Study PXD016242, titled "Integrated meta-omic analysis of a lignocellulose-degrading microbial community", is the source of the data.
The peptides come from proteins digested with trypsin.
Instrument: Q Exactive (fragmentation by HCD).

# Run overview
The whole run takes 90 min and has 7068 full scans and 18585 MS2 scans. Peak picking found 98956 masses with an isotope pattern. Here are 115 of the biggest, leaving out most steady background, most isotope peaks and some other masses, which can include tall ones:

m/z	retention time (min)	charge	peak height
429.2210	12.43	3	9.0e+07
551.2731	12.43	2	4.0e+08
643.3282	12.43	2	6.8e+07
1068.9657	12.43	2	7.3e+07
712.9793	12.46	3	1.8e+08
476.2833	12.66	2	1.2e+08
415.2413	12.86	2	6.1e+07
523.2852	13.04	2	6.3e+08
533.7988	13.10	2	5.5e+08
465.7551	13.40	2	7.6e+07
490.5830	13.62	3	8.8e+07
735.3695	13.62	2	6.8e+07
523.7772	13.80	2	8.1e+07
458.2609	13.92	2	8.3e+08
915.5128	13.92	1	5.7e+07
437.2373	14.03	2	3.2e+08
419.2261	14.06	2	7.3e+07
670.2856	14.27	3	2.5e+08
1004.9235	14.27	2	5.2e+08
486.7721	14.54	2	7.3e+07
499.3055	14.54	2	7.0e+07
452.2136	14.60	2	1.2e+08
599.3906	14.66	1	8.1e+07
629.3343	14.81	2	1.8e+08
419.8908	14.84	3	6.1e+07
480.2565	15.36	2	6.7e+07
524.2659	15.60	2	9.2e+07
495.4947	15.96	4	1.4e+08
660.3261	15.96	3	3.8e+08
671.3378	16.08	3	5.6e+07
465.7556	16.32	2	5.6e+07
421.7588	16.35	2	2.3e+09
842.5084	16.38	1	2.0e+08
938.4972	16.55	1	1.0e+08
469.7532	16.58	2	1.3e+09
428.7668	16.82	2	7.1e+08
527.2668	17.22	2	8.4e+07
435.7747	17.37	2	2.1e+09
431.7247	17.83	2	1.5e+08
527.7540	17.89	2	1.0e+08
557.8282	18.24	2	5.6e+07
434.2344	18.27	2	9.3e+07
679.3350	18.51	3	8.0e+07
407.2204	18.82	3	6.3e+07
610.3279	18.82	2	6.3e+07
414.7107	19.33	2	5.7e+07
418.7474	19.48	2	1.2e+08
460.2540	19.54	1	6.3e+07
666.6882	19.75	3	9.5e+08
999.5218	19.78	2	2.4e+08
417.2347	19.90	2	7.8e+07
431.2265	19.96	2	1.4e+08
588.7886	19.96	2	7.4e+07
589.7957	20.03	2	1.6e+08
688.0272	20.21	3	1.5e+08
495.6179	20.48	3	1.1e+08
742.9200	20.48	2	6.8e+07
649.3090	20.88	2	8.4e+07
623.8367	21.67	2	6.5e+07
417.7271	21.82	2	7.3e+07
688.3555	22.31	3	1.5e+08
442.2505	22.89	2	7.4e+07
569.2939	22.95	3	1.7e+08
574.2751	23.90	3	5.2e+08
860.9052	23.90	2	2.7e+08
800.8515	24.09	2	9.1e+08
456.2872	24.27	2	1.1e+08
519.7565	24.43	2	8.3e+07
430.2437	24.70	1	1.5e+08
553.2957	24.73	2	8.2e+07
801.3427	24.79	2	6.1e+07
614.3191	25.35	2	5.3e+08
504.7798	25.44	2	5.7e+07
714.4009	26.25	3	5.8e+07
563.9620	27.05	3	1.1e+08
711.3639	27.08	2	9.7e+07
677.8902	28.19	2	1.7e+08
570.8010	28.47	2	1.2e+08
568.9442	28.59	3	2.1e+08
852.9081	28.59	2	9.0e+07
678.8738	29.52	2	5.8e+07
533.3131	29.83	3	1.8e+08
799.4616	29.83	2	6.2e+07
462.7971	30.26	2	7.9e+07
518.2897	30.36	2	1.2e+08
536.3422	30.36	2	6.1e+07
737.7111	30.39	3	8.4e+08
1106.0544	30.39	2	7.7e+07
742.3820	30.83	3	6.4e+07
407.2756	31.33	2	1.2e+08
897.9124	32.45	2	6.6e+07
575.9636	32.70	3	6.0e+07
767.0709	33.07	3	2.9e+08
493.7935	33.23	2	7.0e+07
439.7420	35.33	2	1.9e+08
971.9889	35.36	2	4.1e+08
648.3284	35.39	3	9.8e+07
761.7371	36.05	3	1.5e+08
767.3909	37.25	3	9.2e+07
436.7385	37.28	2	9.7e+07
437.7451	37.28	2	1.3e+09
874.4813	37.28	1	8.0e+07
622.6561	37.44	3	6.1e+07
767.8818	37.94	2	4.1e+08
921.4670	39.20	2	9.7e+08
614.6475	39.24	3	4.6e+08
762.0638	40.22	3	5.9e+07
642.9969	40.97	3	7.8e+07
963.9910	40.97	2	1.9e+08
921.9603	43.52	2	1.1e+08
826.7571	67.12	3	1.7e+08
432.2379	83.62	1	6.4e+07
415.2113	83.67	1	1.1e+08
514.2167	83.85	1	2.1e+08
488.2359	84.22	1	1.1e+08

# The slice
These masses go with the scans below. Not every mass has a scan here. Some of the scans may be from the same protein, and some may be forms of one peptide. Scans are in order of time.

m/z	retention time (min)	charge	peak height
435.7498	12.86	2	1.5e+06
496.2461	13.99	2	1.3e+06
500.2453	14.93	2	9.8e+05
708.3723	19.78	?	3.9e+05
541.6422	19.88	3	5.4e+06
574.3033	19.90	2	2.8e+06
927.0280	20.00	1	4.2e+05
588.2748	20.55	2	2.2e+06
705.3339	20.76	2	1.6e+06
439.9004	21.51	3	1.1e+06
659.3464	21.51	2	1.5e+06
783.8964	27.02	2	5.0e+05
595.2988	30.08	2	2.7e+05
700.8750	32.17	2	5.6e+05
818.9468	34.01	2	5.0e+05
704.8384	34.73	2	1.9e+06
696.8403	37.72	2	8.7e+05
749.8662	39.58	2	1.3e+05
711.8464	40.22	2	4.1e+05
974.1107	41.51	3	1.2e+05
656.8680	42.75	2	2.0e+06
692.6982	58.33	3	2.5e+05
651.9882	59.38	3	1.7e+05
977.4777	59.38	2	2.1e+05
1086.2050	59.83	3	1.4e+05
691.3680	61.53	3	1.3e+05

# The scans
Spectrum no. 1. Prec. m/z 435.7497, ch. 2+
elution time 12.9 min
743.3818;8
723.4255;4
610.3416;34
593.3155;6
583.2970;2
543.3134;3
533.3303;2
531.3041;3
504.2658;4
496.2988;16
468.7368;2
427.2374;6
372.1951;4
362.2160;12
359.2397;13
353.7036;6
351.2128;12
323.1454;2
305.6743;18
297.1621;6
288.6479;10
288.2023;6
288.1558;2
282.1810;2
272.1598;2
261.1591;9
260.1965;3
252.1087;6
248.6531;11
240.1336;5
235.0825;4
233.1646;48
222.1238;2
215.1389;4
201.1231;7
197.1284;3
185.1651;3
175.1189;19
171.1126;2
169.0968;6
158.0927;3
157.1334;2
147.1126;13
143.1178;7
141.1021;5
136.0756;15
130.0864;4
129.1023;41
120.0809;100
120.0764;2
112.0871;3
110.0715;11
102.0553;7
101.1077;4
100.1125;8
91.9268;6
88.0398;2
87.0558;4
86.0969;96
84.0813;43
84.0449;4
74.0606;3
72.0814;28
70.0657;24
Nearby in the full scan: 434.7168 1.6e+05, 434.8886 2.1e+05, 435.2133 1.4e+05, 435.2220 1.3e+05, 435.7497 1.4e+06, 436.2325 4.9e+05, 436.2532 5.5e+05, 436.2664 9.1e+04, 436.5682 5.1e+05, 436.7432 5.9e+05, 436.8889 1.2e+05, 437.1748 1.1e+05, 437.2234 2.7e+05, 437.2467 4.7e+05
Top hit: FLNHALR
Probability correct: 0.99
Assignments: imm(L/I) = 86.0969, imm(N) = 87.0558, imm(H) = 110.0715, imm(R-NH3) = 112.0871, imm(F) = 120.0809, y1-NH3 = 158.0927, y1 = 175.1189, a2 = 233.1646, y4++ = 248.6531, internal-NH = 252.1087, b2 = 261.1591, y2 = 288.2023, y5-NH3++ = 297.1621, y5++ = 305.6743, internal-NHA = 323.1454, y6-NH3++ = 353.7036, y3 = 359.2397, y6++ = 362.2160, prec-NH3++ = 427.2374, y4 = 496.2988, b5 = 583.2970, y5-NH3 = 593.3155, y5 = 610.3416, y6 = 723.4255

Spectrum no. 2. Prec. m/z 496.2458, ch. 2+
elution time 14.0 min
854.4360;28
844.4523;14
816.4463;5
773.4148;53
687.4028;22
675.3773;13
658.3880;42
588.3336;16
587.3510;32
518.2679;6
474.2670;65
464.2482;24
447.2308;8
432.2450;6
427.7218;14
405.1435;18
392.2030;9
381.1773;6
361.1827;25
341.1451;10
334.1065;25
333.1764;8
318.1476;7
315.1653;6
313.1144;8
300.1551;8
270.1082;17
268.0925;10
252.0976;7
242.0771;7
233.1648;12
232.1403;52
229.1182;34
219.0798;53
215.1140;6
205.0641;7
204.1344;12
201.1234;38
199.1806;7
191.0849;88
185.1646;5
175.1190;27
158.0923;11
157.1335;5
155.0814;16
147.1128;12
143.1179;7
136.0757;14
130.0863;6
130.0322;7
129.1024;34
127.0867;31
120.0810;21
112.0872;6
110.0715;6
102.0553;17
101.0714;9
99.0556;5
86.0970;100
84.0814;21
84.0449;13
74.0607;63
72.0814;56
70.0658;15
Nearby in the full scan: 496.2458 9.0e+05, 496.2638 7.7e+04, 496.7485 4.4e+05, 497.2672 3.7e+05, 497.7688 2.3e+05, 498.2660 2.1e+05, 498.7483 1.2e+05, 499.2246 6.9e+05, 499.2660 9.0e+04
Top hit: M(+15.99)ADAIIEGR
Probability correct: 0.90
Assignments: imm(E-H2O) = 84.0449, imm(L/I) = 86.0970, imm(E) = 102.0553, imm(R-NH3) = 112.0872, b2-CH4SO = 155.0814, y1-NH3 = 158.0923, y1 = 175.1190, a2 = 191.0849, y2-NH3 = 215.1140, b2 = 219.0798, y2 = 232.1403, b3-CH4SO = 270.1082, internal-DAI = 300.1551, b3 = 334.1065, b4-CH4SO = 341.1451, y3 = 361.1827, b4 = 405.1435, prec-CH4SO++ = 464.2482, y4 = 474.2670, y5 = 587.3510, y6 = 658.3880, y7 = 773.4148, y8 = 844.4523

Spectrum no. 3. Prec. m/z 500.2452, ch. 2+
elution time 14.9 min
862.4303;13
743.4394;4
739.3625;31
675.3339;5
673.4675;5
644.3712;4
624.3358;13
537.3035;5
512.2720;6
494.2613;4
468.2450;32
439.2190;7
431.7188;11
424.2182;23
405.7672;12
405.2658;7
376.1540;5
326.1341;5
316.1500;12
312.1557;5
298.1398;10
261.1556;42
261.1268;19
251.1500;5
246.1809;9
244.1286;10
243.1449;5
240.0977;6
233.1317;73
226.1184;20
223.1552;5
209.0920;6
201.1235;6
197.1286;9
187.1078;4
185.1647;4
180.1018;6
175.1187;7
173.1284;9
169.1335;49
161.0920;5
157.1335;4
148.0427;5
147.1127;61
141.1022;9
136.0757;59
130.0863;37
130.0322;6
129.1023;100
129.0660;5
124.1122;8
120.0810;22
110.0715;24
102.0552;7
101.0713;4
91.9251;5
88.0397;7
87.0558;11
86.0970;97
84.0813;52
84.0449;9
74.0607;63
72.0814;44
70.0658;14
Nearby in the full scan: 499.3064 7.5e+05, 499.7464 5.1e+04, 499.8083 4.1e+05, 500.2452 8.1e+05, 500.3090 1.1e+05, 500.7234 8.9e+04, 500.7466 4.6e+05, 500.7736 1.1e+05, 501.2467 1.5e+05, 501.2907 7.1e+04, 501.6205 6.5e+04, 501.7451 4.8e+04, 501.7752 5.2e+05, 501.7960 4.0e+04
Top hit: M(+15.99)LDSLYNK
Probability correct: 0.99
Assignments: imm(K-NH3) = 84.0813, imm(L/I) = 86.0970, imm(N) = 87.0558, imm(D) = 88.0397, y1-H2O = 129.1023, y1-NH3 = 130.0863, imm(Y) = 136.0757, y1 = 147.1127, internal-SL-CO = 173.1284, b2-CH4SO = 197.1286, internal-SL = 201.1235, a2 = 233.1317, y2-H2O = 243.1449, y2-NH3 = 244.1286, b2 = 261.1268, y2 = 261.1556, internal-LDS-H2O = 298.1398, b3-CH4SO = 312.1557, internal-LDS = 316.1500, b3 = 376.1540, y3 = 424.2182, prec-CH4SO++ = 468.2450, b5-CH4SO = 512.2720, y4 = 537.3035, y5 = 624.3358, b6-CH4SO = 675.3339, y6 = 739.3625

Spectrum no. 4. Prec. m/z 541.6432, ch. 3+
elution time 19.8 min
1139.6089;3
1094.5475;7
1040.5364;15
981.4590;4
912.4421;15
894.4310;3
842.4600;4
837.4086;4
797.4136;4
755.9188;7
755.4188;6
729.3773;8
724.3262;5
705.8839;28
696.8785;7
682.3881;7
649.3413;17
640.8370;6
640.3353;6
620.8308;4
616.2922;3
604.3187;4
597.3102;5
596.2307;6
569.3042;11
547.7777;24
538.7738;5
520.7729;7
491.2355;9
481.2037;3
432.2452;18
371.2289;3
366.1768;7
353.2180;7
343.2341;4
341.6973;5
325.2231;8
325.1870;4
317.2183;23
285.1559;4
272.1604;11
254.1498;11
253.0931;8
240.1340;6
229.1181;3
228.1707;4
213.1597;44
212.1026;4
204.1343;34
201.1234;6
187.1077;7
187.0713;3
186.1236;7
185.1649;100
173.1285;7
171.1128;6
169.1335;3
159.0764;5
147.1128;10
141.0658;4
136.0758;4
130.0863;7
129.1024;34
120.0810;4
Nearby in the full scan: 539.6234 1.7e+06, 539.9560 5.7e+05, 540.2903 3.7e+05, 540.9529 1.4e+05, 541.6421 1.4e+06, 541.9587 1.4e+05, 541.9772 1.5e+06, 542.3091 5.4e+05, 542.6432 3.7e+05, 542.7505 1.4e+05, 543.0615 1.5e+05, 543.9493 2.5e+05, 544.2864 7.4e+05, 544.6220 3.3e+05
Top hit: no reliable match

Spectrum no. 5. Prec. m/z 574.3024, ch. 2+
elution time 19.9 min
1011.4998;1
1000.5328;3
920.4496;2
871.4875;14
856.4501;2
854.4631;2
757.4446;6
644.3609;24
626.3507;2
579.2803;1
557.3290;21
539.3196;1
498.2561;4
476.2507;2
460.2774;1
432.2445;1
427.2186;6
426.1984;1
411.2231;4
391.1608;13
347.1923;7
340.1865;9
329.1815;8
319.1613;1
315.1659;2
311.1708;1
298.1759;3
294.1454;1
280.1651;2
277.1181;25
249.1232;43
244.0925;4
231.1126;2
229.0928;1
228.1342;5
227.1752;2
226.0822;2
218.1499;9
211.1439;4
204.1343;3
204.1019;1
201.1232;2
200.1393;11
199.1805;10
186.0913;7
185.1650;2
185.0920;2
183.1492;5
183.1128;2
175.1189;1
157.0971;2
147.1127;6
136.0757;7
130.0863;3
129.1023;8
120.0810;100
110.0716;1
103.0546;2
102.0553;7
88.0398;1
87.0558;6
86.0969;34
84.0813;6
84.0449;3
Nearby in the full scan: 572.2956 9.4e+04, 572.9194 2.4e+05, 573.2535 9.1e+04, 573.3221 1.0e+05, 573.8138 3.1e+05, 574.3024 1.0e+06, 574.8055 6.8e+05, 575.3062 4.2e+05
Top hit: FENISPIEAK
Probability correct: 0.99
Assignments: imm(E-H2O) = 84.0449, imm(K-NH3) = 84.0813, imm(L/I) = 86.0969, imm(N) = 87.0558, imm(E) = 102.0553, imm(F) = 120.0810, y1-H2O = 129.1023, y1-NH3 = 130.0863, y1 = 147.1127, internal-SP-CO = 157.0971, internal-PI-CO = 183.1492, internal-SP = 185.0920, y2-H2O = 200.1393, y2-NH3 = 201.1232, internal-PI = 211.1439, y2 = 218.1499, internal-EN-H2O = 226.0822, internal-NI = 228.1342, internal-EN = 244.0925, a2 = 249.1232, b2 = 277.1181, internal-ISP-H2O = 280.1651, internal-ISP = 298.1759, internal-NIS = 315.1659, y3-H2O = 329.1815, internal-PIE = 340.1865, y3 = 347.1923, b3 = 391.1608, internal-PIEA = 411.2231, internal-SPIE = 427.2186, y4 = 460.2774, y5-H2O = 539.3196, y5 = 557.3290, y6-H2O = 626.3507, y6 = 644.3609, y7 = 757.4446, y8-NH3 = 854.4631, y8 = 871.4875, y9 = 1000.5328

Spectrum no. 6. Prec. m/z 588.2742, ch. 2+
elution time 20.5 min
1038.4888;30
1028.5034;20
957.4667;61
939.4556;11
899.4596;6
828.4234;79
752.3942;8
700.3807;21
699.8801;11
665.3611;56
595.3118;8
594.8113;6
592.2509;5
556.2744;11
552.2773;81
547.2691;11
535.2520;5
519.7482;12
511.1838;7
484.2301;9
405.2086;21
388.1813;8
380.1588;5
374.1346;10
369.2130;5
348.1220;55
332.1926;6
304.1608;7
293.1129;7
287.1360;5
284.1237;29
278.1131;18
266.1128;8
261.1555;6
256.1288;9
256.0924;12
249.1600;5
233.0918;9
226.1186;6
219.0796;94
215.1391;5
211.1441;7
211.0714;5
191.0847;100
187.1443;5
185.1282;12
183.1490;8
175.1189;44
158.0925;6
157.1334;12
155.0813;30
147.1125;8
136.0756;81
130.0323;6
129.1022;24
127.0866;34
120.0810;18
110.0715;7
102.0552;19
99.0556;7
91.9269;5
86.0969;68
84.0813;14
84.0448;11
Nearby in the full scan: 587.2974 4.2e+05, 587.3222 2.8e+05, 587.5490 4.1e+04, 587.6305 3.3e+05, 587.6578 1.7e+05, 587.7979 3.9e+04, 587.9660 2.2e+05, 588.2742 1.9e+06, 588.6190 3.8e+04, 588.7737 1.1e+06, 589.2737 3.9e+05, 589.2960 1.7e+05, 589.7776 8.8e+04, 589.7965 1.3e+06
Top hit: M(+15.99)AEYIFTER
Probability correct: 0.99
Assignments: imm(E-H2O) = 84.0448, imm(L/I) = 86.0969, imm(E) = 102.0552, imm(F) = 120.0810, imm(Y) = 136.0756, b2-CH4SO = 155.0813, y1-NH3 = 158.0925, y1 = 175.1189, a2 = 191.0847, b2 = 219.0796, b3-CH4SO = 284.1237, y2-NH3 = 287.1360, internal-EY = 293.1129, y2 = 304.1608, b3 = 348.1220, y3-NH3 = 388.1813, y3 = 405.2086, b4 = 511.1838, y4-NH3 = 535.2520, y4 = 552.2773, prec-CH4SO++ = 556.2744, y5 = 665.3611, y6 = 828.4234, y7-H2O = 939.4556, y7 = 957.4667, y8 = 1028.5034

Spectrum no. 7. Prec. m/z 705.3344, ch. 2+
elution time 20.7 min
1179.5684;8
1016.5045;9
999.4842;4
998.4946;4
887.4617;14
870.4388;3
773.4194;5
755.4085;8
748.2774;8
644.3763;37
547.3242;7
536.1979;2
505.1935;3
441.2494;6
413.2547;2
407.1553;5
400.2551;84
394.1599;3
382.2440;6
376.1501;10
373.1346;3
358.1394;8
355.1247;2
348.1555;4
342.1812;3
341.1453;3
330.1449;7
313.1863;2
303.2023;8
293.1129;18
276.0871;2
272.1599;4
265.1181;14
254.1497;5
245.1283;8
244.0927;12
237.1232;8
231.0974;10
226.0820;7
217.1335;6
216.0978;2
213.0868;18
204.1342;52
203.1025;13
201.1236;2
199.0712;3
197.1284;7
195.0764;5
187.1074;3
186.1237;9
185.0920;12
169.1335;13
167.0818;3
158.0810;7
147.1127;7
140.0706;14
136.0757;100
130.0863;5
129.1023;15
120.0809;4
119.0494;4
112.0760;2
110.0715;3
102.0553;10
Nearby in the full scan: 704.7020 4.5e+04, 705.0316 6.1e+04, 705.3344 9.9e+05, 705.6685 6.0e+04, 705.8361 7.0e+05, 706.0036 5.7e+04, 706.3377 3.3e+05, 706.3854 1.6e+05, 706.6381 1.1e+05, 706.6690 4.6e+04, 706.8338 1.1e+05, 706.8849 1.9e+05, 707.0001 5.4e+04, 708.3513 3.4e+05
Top hit: ETYENEPFPVGK
Probability correct: 0.99
Assignments: a1 = 102.0553, imm(F) = 120.0809, y1-H2O = 129.1023, y1-NH3 = 130.0863, imm(Y) = 136.0757, y1 = 147.1127, internal-PV-CO = 169.1335, y2-H2O = 186.1237, y2-NH3 = 187.1074, internal-PV = 197.1284, a2 = 203.1025, y2 = 204.1342, b2-H2O = 213.0868, internal-EN-CO = 216.0978, internal-PF-CO = 217.1335, internal-EN-H2O = 226.0820, b2 = 231.0974, internal-TY-CO = 237.1232, internal-EN = 244.0927, internal-PF = 245.1283, internal-PVG = 254.1497, internal-TY = 265.1181, internal-YE = 293.1129, y3 = 303.2023, internal-NEP = 341.1453, internal-PFP = 342.1812, internal-ENE-H2O = 355.1247, internal-ENE = 373.1346, b3-H2O = 376.1501, y4-H2O = 382.2440, b3 = 394.1599, y4 = 400.2551, internal-YEN = 407.1553, internal-PFPV = 441.2494, b4-H2O = 505.1935, internal-YENE = 536.1979, y5 = 547.3242, y6 = 644.3763, b6-H2O = 748.2774, y7-H2O = 755.4085, y7 = 773.4194, y8-NH3 = 870.4388, y8 = 887.4617, y9-H2O = 998.4946, y9-NH3 = 999.4842, y9 = 1016.5045, y10 = 1179.5684

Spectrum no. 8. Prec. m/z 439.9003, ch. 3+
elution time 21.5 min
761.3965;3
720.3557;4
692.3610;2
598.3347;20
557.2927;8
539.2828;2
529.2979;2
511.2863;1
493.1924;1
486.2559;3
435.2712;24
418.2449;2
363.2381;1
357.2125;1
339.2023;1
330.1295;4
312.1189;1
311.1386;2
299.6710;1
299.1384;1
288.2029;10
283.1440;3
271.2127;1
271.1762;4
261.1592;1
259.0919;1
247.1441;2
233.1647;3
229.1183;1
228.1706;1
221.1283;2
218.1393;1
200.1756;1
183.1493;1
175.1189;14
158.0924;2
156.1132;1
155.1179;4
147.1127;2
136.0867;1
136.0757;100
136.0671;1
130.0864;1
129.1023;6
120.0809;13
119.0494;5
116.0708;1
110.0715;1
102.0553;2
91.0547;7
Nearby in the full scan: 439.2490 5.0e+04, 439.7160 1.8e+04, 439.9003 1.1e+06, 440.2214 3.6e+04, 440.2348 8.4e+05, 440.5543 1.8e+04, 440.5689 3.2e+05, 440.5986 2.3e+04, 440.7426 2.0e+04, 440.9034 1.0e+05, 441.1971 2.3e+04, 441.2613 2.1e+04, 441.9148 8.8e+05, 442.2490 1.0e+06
Top hit: KVEEAYYFLR
Probability correct: 0.99
Assignments: imm(E) = 102.0553, imm(F) = 120.0809, imm(Y) = 136.0757, y1-NH3 = 158.0924, y1 = 175.1189, a2 = 200.1756, y3++ = 218.1393, b2 = 228.1706, internal-VE = 229.1183, internal-FL-CO = 233.1647, internal-EE = 259.0919, internal-FL = 261.1592, y2-NH3 = 271.1762, internal-YF-CO = 283.1440, y2 = 288.2029, y4++ = 299.6710, internal-YF = 311.1386, internal-EEA-H2O = 312.1189, internal-EEA = 330.1295, b3-H2O = 339.2023, b3 = 357.2125, y3-NH3 = 418.2449, y3 = 435.2712, b4 = 486.2559, internal-EEAY = 493.1924, a5 = 529.2979, b5-H2O = 539.2828, b5 = 557.2927, y4 = 598.3347, a6 = 692.3610, b6 = 720.3557, y5 = 761.3965

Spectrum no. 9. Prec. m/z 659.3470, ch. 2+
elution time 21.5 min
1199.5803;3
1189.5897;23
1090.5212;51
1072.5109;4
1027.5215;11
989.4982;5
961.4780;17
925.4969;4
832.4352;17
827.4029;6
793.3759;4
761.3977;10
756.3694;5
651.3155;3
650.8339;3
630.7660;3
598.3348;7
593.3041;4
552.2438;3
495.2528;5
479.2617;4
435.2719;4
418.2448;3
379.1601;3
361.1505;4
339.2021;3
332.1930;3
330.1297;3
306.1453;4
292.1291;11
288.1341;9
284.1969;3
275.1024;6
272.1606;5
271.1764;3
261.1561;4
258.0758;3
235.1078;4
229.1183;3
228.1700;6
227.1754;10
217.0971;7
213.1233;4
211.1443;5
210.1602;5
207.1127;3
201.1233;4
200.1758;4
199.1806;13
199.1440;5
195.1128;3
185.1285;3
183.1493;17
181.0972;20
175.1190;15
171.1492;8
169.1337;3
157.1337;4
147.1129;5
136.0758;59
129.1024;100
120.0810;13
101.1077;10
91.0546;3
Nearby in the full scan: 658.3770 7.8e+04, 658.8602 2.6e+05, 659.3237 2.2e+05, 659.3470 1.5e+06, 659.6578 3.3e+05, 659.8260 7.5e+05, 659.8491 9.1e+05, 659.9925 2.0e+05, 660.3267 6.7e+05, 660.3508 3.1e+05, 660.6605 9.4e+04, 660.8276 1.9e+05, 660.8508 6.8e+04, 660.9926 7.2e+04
Same neutral mass as scan 8, in a different charge state and at about the same time. The peaks in common include that scan's b2, y1, y3, y4 and y5.
Top hit: KVEEAYYFLR
Probability correct: 0.99
Assignments: a1 = 101.1077, imm(F) = 120.0810, imm(Y) = 136.0758, y1 = 175.1190, a2 = 200.1758, internal-VE-CO = 201.1233, internal-AY-CO = 207.1127, b2-H2O = 210.1602, b2-NH3 = 211.1443, b2 = 228.1700, internal-VE = 229.1183, internal-AY = 235.1078, y2-NH3 = 271.1764, internal-EEA = 330.1297, b3-H2O = 339.2021, y3-NH3 = 418.2448, y3 = 435.2719, y4 = 598.3348, prec-NH3++ = 650.8339, y5 = 761.3977, y6 = 832.4352, y7 = 961.4780, y8-H2O = 1072.5109, y8 = 1090.5212, y9 = 1189.5897
Likely also present: YQSLAYNFANK/2 at m/z 659.83, with y1 = 147.1129, y2 = 261.1561, b2 = 292.1291, y3 = 332.1930, b3 = 379.1601, y4 = 479.2617, y5 = 593.3041, y6 = 756.3694, y7 = 827.4029, y9 = 1027.5215

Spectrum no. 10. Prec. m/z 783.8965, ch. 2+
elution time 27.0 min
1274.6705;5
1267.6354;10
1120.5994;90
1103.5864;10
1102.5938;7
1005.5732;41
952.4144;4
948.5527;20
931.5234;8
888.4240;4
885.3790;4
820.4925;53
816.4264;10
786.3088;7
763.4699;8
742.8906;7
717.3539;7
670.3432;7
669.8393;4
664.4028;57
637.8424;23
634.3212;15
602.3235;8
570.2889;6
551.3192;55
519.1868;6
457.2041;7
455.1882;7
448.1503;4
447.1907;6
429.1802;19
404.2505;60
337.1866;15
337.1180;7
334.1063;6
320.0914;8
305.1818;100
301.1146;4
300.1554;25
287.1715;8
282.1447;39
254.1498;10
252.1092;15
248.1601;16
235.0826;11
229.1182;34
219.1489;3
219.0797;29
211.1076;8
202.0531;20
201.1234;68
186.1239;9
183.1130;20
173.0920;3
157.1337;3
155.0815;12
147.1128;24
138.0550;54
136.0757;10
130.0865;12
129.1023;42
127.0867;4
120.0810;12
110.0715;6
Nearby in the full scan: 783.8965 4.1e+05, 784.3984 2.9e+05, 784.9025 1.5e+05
Top hit: EVAM(+15.99)N(+0.98)GQGVLFVGTK
Probability correct: 0.99
Assignments: imm(F) = 120.0810, y1-H2O = 129.1023, y1-NH3 = 130.0865, y1 = 147.1128, a2 = 201.1234, b2-H2O = 211.1076, internal-AM(+15.99) = 219.0797, b2 = 229.1182, y2 = 248.1601, b3-H2O = 282.1447, y3-H2O = 287.1715, b3 = 300.1554, internal-N(+0.98)GQ = 301.1146, y3 = 305.1818, internal-M(+15.99)N(+0.98)G = 320.0914, internal-AM(+15.99)N(+0.98) = 334.1063, y4 = 404.2505, b4-H2O = 429.1802, b4 = 447.1907, internal-M(+15.99)N(+0.98)GQ = 448.1503, y5 = 551.3192, y12-CH4SO++ = 602.3235, y12++ = 634.3212, y13-CH4SO++ = 637.8424, y6 = 664.4028, y13++ = 669.8393, y7 = 763.4699, b8-H2O = 786.3088, y8 = 820.4925, b9-H2O = 885.3790, y9-NH3 = 931.5234, y9 = 948.5527, y10 = 1005.5732, y11-H2O = 1102.5938, y11 = 1120.5994, y12 = 1267.6354, y13-CH4SO = 1274.6705

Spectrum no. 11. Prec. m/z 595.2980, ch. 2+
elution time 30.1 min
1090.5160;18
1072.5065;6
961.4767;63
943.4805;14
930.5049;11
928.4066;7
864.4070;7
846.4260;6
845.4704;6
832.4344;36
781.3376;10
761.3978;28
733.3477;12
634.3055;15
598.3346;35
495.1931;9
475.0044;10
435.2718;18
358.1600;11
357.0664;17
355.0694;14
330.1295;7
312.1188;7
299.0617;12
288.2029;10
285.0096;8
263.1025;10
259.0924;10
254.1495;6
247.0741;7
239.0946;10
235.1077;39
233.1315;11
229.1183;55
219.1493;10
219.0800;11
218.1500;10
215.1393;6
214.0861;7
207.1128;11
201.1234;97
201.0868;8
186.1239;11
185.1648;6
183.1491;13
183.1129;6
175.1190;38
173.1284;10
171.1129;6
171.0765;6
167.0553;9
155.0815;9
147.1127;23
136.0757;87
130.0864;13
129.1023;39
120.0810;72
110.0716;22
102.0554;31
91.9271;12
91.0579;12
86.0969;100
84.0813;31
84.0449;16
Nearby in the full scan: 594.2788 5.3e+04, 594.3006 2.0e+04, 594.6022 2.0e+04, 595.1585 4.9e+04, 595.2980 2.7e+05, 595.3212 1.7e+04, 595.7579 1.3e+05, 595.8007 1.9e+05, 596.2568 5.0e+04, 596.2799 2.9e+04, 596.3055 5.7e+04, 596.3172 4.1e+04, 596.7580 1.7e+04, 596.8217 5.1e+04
Against scan 8, this peptide measures about 128.10 Da lighter. The peaks in common include that scan's y1, y2, y3, y4 and y5. Shifted by that mass: scan 8's b3 to 229.1183 (b2 here), b4 to 358.1600 (b3 here).
Top hit: VEEAYYFLR
Probability correct: 0.99
Assignments: imm(E-H2O) = 84.0449, imm(L/I) = 86.0969, imm(E) = 102.0554, imm(F) = 120.0810, imm(Y) = 136.0757, y1 = 175.1190, internal-EA = 201.0868, a2 = 201.1234, internal-AY-CO = 207.1128, b2 = 229.1183, internal-AY = 235.1077, internal-EE = 259.0924, y2 = 288.2029, internal-EEA-H2O = 312.1188, internal-EEA = 330.1295, b3 = 358.1600, y3 = 435.2718, y4 = 598.3346, y5 = 761.3978, y6 = 832.4344, y7 = 961.4767, y8-H2O = 1072.5065, y8 = 1090.5160

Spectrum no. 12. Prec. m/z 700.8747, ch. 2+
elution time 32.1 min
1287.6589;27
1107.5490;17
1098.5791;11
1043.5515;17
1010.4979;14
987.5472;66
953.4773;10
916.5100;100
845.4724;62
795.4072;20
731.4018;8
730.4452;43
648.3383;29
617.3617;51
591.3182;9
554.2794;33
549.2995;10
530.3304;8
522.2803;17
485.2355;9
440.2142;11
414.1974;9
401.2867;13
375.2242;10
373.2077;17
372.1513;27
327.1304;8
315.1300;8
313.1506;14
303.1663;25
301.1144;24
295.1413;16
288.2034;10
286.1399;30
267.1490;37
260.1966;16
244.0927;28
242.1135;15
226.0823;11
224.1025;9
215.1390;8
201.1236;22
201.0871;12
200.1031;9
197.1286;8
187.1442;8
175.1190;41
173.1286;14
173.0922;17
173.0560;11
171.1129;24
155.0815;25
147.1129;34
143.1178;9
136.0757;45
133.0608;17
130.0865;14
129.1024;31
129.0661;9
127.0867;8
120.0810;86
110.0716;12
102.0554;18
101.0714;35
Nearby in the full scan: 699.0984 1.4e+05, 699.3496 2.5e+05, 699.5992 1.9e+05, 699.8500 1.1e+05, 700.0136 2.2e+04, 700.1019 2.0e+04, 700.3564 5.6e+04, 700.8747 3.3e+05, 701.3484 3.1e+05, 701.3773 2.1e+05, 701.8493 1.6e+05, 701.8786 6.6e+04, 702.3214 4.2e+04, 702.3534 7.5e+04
Top hit: IGDQAADISEIIR
Probability correct: 0.99
Assignments: imm(Q) = 101.0714, imm(E) = 102.0554, a2 = 143.1178, b2 = 171.1129, y1 = 175.1190, b3 = 286.1399, y2 = 288.2034, internal-GDQ = 301.1144, internal-DQA = 315.1300, internal-GDQA = 372.1513, y3 = 401.2867, b4 = 414.1974, b5 = 485.2355, y4 = 530.3304, y10-H2O++ = 549.2995, y5 = 617.3617, y6 = 730.4452, y7 = 845.4724, y8 = 916.5100, y9 = 987.5472, y10-NH3 = 1098.5791, y12 = 1287.6589

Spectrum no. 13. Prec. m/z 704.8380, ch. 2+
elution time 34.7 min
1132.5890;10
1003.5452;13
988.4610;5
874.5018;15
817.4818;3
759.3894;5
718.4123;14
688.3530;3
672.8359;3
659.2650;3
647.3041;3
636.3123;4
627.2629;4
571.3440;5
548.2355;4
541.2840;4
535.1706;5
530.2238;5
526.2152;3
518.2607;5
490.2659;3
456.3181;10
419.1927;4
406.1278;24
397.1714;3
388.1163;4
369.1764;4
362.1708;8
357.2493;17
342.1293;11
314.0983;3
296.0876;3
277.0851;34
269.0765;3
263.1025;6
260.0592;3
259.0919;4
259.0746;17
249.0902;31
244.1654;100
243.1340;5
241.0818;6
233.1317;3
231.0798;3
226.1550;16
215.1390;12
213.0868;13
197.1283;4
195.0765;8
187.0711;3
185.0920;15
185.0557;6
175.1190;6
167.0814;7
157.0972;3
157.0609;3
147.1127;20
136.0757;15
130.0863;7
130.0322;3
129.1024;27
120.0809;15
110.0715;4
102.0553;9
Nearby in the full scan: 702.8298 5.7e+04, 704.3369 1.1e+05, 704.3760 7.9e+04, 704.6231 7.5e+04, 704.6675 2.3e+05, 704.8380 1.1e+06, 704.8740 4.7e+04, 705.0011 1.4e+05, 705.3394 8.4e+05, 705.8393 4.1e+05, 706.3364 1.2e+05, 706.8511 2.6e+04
Top hit: M(+15.99)EEEGVFDVLPK
Probability correct: 0.99
Assignments: imm(E) = 102.0553, imm(F) = 120.0809, y1-H2O = 129.1024, y1-NH3 = 130.0863, y1 = 147.1127, internal-GV = 157.0972, internal-EG = 187.0711, b2-CH4SO = 213.0868, y2-H2O = 226.1550, internal-EE-H2O = 241.0818, y2 = 244.1654, a2 = 249.0902, b2-H2O = 259.0746, internal-EE = 259.0919, internal-FD = 263.1025, b2 = 277.0851, b3-CH4SO = 342.1293, y3 = 357.2493, internal-VFD = 362.1708, b3-H2O = 388.1163, b3 = 406.1278, internal-GVFD = 419.1927, y4 = 456.3181, b4 = 535.1706, y5 = 571.3440, b6-CH4SO = 627.2629, prec-CH4SO++ = 672.8359, y6 = 718.4123, y7 = 817.4818, y8 = 874.5018, y9 = 1003.5452, y10 = 1132.5890

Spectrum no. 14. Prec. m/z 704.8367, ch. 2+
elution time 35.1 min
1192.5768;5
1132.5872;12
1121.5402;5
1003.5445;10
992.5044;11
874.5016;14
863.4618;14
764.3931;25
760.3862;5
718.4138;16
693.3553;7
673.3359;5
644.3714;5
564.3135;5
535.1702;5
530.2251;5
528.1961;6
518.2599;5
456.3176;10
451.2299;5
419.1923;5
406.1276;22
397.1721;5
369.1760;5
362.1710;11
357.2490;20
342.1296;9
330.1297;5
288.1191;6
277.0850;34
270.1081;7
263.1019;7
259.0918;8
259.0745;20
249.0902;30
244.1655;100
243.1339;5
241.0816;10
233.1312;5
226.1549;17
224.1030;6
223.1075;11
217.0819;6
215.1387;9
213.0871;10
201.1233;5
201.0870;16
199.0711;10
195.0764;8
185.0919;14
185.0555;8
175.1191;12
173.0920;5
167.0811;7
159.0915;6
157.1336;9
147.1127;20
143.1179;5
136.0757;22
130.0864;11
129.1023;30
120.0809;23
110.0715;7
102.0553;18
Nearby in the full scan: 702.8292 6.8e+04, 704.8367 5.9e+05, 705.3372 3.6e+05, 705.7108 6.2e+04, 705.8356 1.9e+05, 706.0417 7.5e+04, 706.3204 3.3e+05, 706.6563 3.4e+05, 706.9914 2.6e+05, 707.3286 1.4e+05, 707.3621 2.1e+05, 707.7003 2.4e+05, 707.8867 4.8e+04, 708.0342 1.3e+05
The same precursor as scan 13 and at about the same time. Shared peaks include that scan's y1, y2, y3, y4, y6, y8, y9 and y10.
Top hit: M(+15.99)EEEGVFDVLPK
Probability correct: 0.99
Assignments: imm(E) = 102.0553, imm(F) = 120.0809, y1-H2O = 129.1023, y1-NH3 = 130.0864, y1 = 147.1127, b2-CH4SO = 213.0871, y2-H2O = 226.1549, internal-EE-H2O = 241.0816, y2 = 244.1655, a2 = 249.0902, b2-H2O = 259.0745, internal-EE = 259.0918, internal-FD = 263.1019, b2 = 277.0850, b3-CH4SO = 342.1296, y3 = 357.2490, internal-VFD = 362.1710, b3 = 406.1276, internal-GVFD = 419.1923, y4 = 456.3176, b5-CH4SO = 528.1961, b4 = 535.1702, y6 = 718.4138, y8 = 874.5016, y9 = 1003.5445, y10 = 1132.5872

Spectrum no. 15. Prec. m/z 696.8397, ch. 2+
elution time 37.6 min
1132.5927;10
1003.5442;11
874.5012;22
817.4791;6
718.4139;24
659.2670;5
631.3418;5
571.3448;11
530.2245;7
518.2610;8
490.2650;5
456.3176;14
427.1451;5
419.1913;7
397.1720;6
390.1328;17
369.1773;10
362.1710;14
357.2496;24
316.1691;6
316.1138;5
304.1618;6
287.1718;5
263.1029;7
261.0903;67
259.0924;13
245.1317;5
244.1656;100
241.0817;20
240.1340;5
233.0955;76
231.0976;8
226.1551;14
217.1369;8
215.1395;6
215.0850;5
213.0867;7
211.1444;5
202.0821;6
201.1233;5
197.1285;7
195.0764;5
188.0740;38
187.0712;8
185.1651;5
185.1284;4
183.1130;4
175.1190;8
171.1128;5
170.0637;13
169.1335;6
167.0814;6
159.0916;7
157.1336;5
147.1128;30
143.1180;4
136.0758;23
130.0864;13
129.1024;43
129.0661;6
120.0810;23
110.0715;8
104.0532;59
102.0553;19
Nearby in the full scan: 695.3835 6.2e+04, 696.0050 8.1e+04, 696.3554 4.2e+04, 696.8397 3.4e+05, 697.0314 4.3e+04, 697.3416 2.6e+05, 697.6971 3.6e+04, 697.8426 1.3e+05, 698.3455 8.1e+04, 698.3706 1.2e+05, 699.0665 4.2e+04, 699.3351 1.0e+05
Compared with scan 14, the neutral mass is about 15.99 Da lighter. The peaks in common include that scan's y1, y2, y3, y4, y6, y8, y9 and y10. Moved by the same mass: scan 14's b2 to 261.0903, b3 to 390.1328.
Top hit: MEEEGVFDVLPK
Probability correct: 0.99
Assignments: imm(E) = 102.0553, imm(M) = 104.0532, imm(F) = 120.0810, y1-H2O = 129.1024, y1-NH3 = 130.0864, y1 = 147.1128, internal-EG = 187.0712, internal-LP = 211.1444, y2-H2O = 226.1551, internal-EE-CO = 231.0976, a2 = 233.0955, internal-EE-H2O = 241.0817, y2 = 244.1656, internal-EE = 259.0924, b2 = 261.0903, internal-FD = 263.1029, internal-EEG = 316.1138, y3 = 357.2496, internal-VFD = 362.1710, b3 = 390.1328, internal-GVFD = 419.1913, y4 = 456.3176, y5 = 571.3448, y6 = 718.4139, y7 = 817.4791, y8 = 874.5012, y9 = 1003.5442, y10 = 1132.5927

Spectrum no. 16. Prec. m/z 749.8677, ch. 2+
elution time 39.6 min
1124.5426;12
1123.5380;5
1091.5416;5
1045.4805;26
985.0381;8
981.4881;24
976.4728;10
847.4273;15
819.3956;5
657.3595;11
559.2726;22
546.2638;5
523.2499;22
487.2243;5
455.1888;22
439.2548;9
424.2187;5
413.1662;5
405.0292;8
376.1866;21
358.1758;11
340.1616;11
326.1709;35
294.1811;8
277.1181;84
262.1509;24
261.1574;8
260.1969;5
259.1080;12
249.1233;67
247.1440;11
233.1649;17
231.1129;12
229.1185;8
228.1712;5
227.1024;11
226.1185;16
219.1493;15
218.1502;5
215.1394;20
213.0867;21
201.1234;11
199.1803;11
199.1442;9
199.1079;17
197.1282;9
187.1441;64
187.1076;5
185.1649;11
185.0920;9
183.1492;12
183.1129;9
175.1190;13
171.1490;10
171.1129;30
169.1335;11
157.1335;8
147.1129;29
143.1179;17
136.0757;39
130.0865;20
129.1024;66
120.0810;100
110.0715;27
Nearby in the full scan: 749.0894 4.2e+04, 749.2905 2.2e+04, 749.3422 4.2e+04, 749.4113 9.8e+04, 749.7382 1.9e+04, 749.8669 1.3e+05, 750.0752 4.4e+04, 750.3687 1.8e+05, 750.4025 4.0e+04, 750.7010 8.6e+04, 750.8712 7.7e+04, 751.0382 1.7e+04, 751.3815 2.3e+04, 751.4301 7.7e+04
Top hit: EFVFEVPQNDFK
Probability correct: 0.99
Assignments: imm(F) = 120.0810, y1-H2O = 129.1024, y1-NH3 = 130.0865, y1 = 147.1129, a2 = 249.1233, b2-H2O = 259.1080, b2 = 277.1181, y2 = 294.1811, internal-EVP = 326.1709, internal-PQN = 340.1616, b3-H2O = 358.1758, b3 = 376.1866, y7++ = 424.2187, internal-PQND = 455.1888, b4 = 523.2499, y7 = 847.4273, b8 = 976.4728, y9 = 1123.5380

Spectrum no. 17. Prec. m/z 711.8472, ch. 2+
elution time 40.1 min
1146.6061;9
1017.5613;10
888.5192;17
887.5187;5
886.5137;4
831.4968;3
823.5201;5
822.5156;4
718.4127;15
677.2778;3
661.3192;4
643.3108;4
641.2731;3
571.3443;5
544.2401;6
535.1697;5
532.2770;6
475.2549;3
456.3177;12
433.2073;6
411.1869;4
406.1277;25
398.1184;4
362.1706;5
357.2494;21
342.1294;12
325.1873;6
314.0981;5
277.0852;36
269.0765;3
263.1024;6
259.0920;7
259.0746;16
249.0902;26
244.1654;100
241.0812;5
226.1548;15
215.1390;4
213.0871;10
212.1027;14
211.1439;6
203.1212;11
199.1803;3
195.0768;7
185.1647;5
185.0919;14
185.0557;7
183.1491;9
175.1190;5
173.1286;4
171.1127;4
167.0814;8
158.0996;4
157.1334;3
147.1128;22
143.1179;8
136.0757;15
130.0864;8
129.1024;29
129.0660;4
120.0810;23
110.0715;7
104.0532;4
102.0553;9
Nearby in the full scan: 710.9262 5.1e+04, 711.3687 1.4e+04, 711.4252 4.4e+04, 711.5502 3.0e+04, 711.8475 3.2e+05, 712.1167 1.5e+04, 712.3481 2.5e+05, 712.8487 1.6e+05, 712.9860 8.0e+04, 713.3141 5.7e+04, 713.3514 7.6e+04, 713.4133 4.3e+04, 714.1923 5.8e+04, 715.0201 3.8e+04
Top hit: no peptide assigned

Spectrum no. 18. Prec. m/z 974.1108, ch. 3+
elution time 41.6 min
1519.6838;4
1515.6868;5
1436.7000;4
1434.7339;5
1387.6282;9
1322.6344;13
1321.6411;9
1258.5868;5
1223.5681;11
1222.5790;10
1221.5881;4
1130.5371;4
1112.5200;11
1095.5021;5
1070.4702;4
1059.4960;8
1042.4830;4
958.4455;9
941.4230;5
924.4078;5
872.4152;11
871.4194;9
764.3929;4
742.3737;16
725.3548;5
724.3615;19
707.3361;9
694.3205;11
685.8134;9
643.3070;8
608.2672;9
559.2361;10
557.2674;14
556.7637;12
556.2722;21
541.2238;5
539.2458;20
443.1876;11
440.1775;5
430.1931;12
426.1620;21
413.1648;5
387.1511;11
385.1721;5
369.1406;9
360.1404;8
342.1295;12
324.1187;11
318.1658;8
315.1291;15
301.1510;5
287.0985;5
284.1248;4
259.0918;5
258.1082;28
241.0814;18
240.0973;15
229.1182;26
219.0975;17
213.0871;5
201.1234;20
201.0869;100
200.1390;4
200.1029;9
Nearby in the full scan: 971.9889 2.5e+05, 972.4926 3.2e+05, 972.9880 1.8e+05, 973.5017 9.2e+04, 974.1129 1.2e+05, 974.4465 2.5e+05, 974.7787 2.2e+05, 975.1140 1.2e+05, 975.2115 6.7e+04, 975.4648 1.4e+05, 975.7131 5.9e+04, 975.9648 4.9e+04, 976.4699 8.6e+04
Top hit: QGEQLSVESTAQEQVEETAQEETAVEA
Probability correct: 0.98
Assignments: internal-AQ = 200.1029, y2-H2O = 201.0869, internal-LS = 201.1234, y2 = 219.0975, internal-VE = 229.1182, internal-EQ-H2O = 240.0973, internal-EE-H2O = 241.0814, internal-EQ = 258.1082, internal-EE = 259.0918, internal-TAQ = 301.1510, b3 = 315.1291, y3 = 318.1658, internal-EET-H2O = 342.1295, internal-EET = 360.1404, internal-QEE-H2O = 369.1406, internal-QEE = 387.1511, b4-NH3 = 426.1620, internal-TAQE = 430.1931, b4 = 443.1876, b5-NH3 = 539.2458, b5 = 556.2722, b6 = 643.3070, b7-H2O = 724.3615, b7-NH3 = 725.3548, b7 = 742.3737, b8 = 871.4194, b9-NH3 = 941.4230, b9 = 958.4455, b10 = 1059.4960, b11-H2O = 1112.5200, b11 = 1130.5371, b12 = 1258.5868, b13 = 1387.6282, b14 = 1515.6868

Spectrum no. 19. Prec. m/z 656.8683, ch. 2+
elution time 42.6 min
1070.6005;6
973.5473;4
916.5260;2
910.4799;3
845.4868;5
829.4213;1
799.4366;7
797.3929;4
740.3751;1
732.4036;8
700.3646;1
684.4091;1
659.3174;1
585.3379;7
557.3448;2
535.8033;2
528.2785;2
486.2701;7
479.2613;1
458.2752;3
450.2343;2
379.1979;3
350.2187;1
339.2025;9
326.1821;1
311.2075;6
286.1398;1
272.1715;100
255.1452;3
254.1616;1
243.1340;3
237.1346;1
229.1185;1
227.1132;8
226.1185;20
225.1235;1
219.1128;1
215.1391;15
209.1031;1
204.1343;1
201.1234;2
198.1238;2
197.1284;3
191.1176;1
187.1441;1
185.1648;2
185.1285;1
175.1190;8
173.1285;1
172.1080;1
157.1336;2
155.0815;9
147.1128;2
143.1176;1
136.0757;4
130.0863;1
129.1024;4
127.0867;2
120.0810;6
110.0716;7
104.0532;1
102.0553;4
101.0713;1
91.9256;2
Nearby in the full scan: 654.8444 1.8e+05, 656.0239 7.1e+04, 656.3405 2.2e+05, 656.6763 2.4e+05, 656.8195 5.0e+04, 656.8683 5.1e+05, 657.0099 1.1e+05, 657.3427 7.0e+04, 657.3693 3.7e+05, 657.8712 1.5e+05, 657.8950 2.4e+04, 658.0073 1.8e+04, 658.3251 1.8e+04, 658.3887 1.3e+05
Top hit: ELPGALFVVDPR
Probability correct: 0.99
Assignments: a1 = 102.0553, imm(F) = 120.0810, internal-PG-CO = 127.0867, internal-PG = 155.0815, internal-AL-CO = 157.1336, y1 = 175.1190, internal-AL = 185.1285, a2 = 215.1391, b2-H2O = 225.1235, internal-PGA = 226.1185, b2 = 243.1340, y2-H2O = 254.1616, y2-NH3 = 255.1452, y2 = 272.1715, internal-LPGA = 339.2025, b4-H2O = 379.1979, b5-H2O = 450.2343, y4 = 486.2701, y10++ = 535.8033, y5 = 585.3379, y6 = 732.4036, y7 = 845.4868, y8 = 916.5260, y9 = 973.5473, y10 = 1070.6005

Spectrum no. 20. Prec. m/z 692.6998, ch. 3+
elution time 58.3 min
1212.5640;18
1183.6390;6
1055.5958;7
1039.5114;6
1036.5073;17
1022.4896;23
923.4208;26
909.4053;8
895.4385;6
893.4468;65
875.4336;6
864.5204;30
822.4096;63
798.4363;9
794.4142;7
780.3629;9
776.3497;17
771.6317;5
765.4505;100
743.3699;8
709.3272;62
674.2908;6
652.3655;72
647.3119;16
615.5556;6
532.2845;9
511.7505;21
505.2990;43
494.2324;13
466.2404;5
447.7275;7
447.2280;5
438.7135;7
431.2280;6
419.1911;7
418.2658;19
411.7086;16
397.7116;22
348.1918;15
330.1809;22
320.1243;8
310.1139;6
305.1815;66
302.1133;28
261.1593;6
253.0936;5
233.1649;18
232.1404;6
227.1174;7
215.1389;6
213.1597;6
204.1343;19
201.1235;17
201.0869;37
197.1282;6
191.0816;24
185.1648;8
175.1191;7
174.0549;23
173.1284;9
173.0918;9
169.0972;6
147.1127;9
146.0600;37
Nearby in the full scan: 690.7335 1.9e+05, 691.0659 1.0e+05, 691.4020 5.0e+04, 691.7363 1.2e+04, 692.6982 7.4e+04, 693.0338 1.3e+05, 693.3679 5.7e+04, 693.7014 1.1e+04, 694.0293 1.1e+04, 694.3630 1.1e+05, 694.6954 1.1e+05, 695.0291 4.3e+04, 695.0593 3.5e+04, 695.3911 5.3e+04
Top hit: IGDHATNIAEW(+3.99)VIFSITGK
Probability correct: 0.90
Assignments: y1 = 147.1127, internal-AT = 173.0918, internal-VI-CO = 185.1648, internal-IT-H2O = 197.1282, internal-AE = 201.0869, y4-NH3++ = 201.1235, y2 = 204.1343, internal-VI = 213.1597, internal-IT = 215.1389, internal-IF-CO = 233.1649, internal-DH = 253.0936, internal-IF = 261.1593, internal-EW(+3.99)-H2O = 302.1133, y3 = 305.1815, internal-GDH = 310.1139, internal-EW(+3.99) = 320.1243, internal-IFS-H2O = 330.1809, internal-IFS = 348.1918, b8++ = 411.7086, y4 = 418.2658, internal-EW(+3.99)V = 419.1911, b9-NH3++ = 438.7135, b9++ = 447.2280, a5 = 466.2404, b5 = 494.2324, y5 = 505.2990, b10++ = 511.7505, b12-H2O++ = 647.3119, y6 = 652.3655, b7 = 709.3272, y7 = 765.4505, a8 = 794.4142, b8 = 822.4096, y8 = 864.5204, b9-H2O = 875.4336, b9 = 893.4468, b10 = 1022.4896, y10 = 1183.6390, b11 = 1212.5640

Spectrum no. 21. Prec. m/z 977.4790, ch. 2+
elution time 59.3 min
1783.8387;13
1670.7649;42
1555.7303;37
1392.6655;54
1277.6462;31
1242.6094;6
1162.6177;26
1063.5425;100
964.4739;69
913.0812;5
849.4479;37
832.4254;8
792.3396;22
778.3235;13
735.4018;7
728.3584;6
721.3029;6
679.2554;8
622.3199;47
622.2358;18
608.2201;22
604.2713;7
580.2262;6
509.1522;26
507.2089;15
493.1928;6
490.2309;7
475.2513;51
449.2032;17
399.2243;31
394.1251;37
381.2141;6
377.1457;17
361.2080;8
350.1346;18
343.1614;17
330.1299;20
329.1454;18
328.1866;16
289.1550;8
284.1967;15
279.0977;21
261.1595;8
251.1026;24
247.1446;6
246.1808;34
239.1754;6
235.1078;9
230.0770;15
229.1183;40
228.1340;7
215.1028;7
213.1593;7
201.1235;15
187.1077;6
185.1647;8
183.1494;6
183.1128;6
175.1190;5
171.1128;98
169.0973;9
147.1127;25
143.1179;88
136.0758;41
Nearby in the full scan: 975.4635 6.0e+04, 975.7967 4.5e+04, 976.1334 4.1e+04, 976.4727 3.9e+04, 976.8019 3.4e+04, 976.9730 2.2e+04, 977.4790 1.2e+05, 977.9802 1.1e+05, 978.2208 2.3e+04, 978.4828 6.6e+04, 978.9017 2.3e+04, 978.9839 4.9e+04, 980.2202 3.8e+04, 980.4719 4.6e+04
Top hit: AVIDYDDVVDNLFNDVK
Probability correct: 0.99
Assignments: imm(Y) = 136.0758, a2 = 143.1179, y1 = 147.1127, b2 = 171.1128, internal-VI-CO = 185.1647, internal-DV-CO = 187.1077, internal-ID-CO = 201.1235, internal-VI = 213.1593, internal-DV = 215.1028, internal-NL = 228.1340, internal-ID = 229.1183, internal-DN = 230.0770, y2 = 246.1808, internal-DY-CO = 251.1026, internal-LF = 261.1595, internal-DY = 279.0977, b3 = 284.1967, internal-VID = 328.1866, internal-VDN = 329.1454, internal-DDV = 330.1299, internal-DNL = 343.1614, y3 = 361.2080, internal-FND = 377.1457, b4-H2O = 381.2141, internal-DYD = 394.1251, b4 = 399.2243, y4 = 475.2513, internal-DNLF = 490.2309, internal-YDDV = 493.1928, internal-IDYD = 507.2089, internal-DYDD = 509.1522, y5 = 622.3199, y6 = 735.4018, b7 = 792.3396, y7-NH3 = 832.4254, y7 = 849.4479, y8 = 964.4739, y9 = 1063.5425, y10 = 1162.6177, y11 = 1277.6462, y12 = 1392.6655, y13 = 1555.7303, y14 = 1670.7649, y15 = 1783.8387

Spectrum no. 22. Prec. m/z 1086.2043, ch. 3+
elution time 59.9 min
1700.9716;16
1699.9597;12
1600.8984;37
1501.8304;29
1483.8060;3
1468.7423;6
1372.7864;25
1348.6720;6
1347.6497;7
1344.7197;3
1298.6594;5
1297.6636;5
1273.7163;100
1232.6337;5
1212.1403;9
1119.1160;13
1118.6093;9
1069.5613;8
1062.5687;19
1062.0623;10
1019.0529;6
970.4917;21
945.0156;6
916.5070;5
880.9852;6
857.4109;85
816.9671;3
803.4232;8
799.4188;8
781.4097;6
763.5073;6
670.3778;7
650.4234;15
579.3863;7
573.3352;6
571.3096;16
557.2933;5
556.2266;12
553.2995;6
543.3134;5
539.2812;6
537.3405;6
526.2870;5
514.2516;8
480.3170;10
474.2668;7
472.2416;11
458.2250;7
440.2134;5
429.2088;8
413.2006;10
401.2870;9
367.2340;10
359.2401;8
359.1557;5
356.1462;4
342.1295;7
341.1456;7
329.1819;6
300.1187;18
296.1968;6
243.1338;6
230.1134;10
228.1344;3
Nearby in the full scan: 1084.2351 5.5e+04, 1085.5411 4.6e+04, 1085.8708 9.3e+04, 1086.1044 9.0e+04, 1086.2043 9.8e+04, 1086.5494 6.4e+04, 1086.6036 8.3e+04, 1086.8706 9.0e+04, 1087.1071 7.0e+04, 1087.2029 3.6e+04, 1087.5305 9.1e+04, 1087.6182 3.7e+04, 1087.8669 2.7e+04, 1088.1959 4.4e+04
Top hit: LGIPVVAIVDTNC(+57.02)DPDEVDYVIPGNDDAIR isolated at M+2
Probability correct: 0.75
Other contenders: LGIPVVAIVDTN(+0.98)C(+57.02)DPDEVDYVIPGNDDAIR isolated at M+1, probability 0.10
Assignments (first sequence): internal-PVV = 296.1968, internal-PDE = 342.1295, y3 = 359.2401, internal-GIPV = 367.2340, y8++ = 429.2088, y4 = 474.2668, b5 = 480.3170, internal-PDEVD = 556.2266, b6 = 579.3863, b7 = 650.4234, b8 = 763.5073, y8 = 857.4109, y9 = 970.4917, y10 = 1069.5613, y11 = 1232.6337, y12 = 1347.6497

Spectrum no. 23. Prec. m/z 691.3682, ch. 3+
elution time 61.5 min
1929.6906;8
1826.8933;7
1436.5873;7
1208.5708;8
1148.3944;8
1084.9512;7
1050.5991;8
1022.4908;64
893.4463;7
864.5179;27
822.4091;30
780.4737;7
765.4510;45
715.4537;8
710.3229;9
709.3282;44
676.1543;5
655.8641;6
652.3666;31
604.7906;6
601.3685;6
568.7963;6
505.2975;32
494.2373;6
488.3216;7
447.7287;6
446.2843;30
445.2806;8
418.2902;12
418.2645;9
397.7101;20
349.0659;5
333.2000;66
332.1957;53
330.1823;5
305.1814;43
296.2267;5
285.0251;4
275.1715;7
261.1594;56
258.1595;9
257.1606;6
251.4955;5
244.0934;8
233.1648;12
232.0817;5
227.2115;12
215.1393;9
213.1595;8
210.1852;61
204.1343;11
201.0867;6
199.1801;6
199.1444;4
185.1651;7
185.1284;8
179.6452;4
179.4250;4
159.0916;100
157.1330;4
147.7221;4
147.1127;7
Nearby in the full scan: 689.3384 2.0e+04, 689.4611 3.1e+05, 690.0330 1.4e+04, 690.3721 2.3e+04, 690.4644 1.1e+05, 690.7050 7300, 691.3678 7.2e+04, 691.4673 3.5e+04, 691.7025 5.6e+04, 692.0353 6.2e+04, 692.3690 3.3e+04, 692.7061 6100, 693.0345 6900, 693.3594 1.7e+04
Relative to scan 20, the neutral mass is about 3.99 Da lighter. Shared peaks include that scan's y1, y2, y3, y4, y5, y6, y7 and y8. Shifted by that mass: that scan's b11 to 1208.5708.
Top hit: IGDHATNIAEWVIFSITGK
Probability correct: 0.99
Assignments: y1 = 147.1127, internal-IA-CO = 157.1330, imm(W) = 159.0916, internal-IA = 185.1284, internal-VI-CO = 185.1651, internal-AE = 201.0867, y2 = 204.1343, internal-VI = 213.1595, internal-IT = 215.1393, internal-IF-CO = 233.1648, internal-IF = 261.1594, y3 = 305.1814, y4 = 418.2645, b5 = 494.2373, y5 = 505.2975, b11++ = 604.7906, y6 = 652.3666, b7 = 709.3282, y7 = 765.4510, b8 = 822.4091, y8 = 864.5179, b9 = 893.4463, b10 = 1022.4908, y9 = 1050.5991, b11 = 1208.5708

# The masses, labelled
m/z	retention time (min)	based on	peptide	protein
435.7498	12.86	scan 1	FLNHALR	DUF2225 domain-containing protein (A3DEB4)
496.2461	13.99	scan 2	M(+15.99)ADAIIEGR	rpsB
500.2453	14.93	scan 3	M(+15.99)LDSLYNK	DUF2225 domain-containing protein (A3DEB4)
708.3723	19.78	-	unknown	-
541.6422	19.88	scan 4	unknown	-
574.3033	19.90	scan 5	FENISPIEAK	DUF2225 domain-containing protein (A3DEB4)
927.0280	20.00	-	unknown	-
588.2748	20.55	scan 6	M(+15.99)AEYIFTER	rpsB
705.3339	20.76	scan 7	ETYENEPFPVGK	DUF2225 domain-containing protein (A3DEB4)
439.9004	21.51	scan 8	KVEEAYYFLR	rpsB
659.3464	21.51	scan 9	KVEEAYYFLR	rpsB
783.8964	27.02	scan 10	EVAM(+15.99)N(+0.98)GQGVLFVGTK	rpsB
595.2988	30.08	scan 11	VEEAYYFLR	rpsB
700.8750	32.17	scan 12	IGDQAADISEIIR	Phosphate-specific transport system accessory protein PhoU (A3DFU8)
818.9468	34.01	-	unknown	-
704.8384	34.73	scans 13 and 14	M(+15.99)EEEGVFDVLPK	rpsB
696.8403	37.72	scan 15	MEEEGVFDVLPK	rpsB
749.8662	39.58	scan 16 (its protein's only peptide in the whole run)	EFVFEVPQNDFK	Uncharacterized protein (A3DEF2) (rests on one peptide)
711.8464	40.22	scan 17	unknown	-
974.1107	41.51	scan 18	QGEQLSVESTAQEQVEETAQEETAVEA	rpsB
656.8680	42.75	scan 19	ELPGALFVVDPR	rpsB
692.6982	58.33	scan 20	IGDHATNIAEW(+3.99)VIFSITGK	Phosphate-specific transport system accessory protein PhoU (A3DFU8)
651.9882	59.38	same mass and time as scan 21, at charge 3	AVIDYDDVVDNLFNDVK	Phosphate-specific transport system accessory protein PhoU (A3DFU8)
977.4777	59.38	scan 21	AVIDYDDVVDNLFNDVK	Phosphate-specific transport system accessory protein PhoU (A3DFU8)
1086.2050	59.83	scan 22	LGIPVVAIVDTNC(+57.02)DPDEVDYVIPGNDDAIR isolated at M+2 (uncertain)	rpsB
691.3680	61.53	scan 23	IGDHATNIAEWVIFSITGK	Phosphate-specific transport system accessory protein PhoU (A3DFU8)

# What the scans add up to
- Scans 1, 3, 5 and 7: 4 peptides of DUF2225 domain-containing protein (Cthe_1061, A3DEB4, Acetivibrio thermocellus). These scans cover residues 1-8, 67-76, 144-150 and 154-165 of its 228 residues.
- Scans 2, 6, 8, 9, 10, 11, 13, 14, 15, 18, 19 and 22: 9 peptides of Small ribosomal subunit protein uS2 (rpsB, A3DE59, Acetivibrio thermocellus). These scans cover residues 27-35, 49-73, 120-131, 156-167, 179-208 and 217-252 of its 252 residues.
- Scans 12, 20, 21 and 23: 3 peptides of Phosphate-specific transport system accessory protein PhoU (Cthe_1601, A3DFU8, Acetivibrio thermocellus). These scans cover residues 93-105, 146-162 and 192-210 of its 216 residues.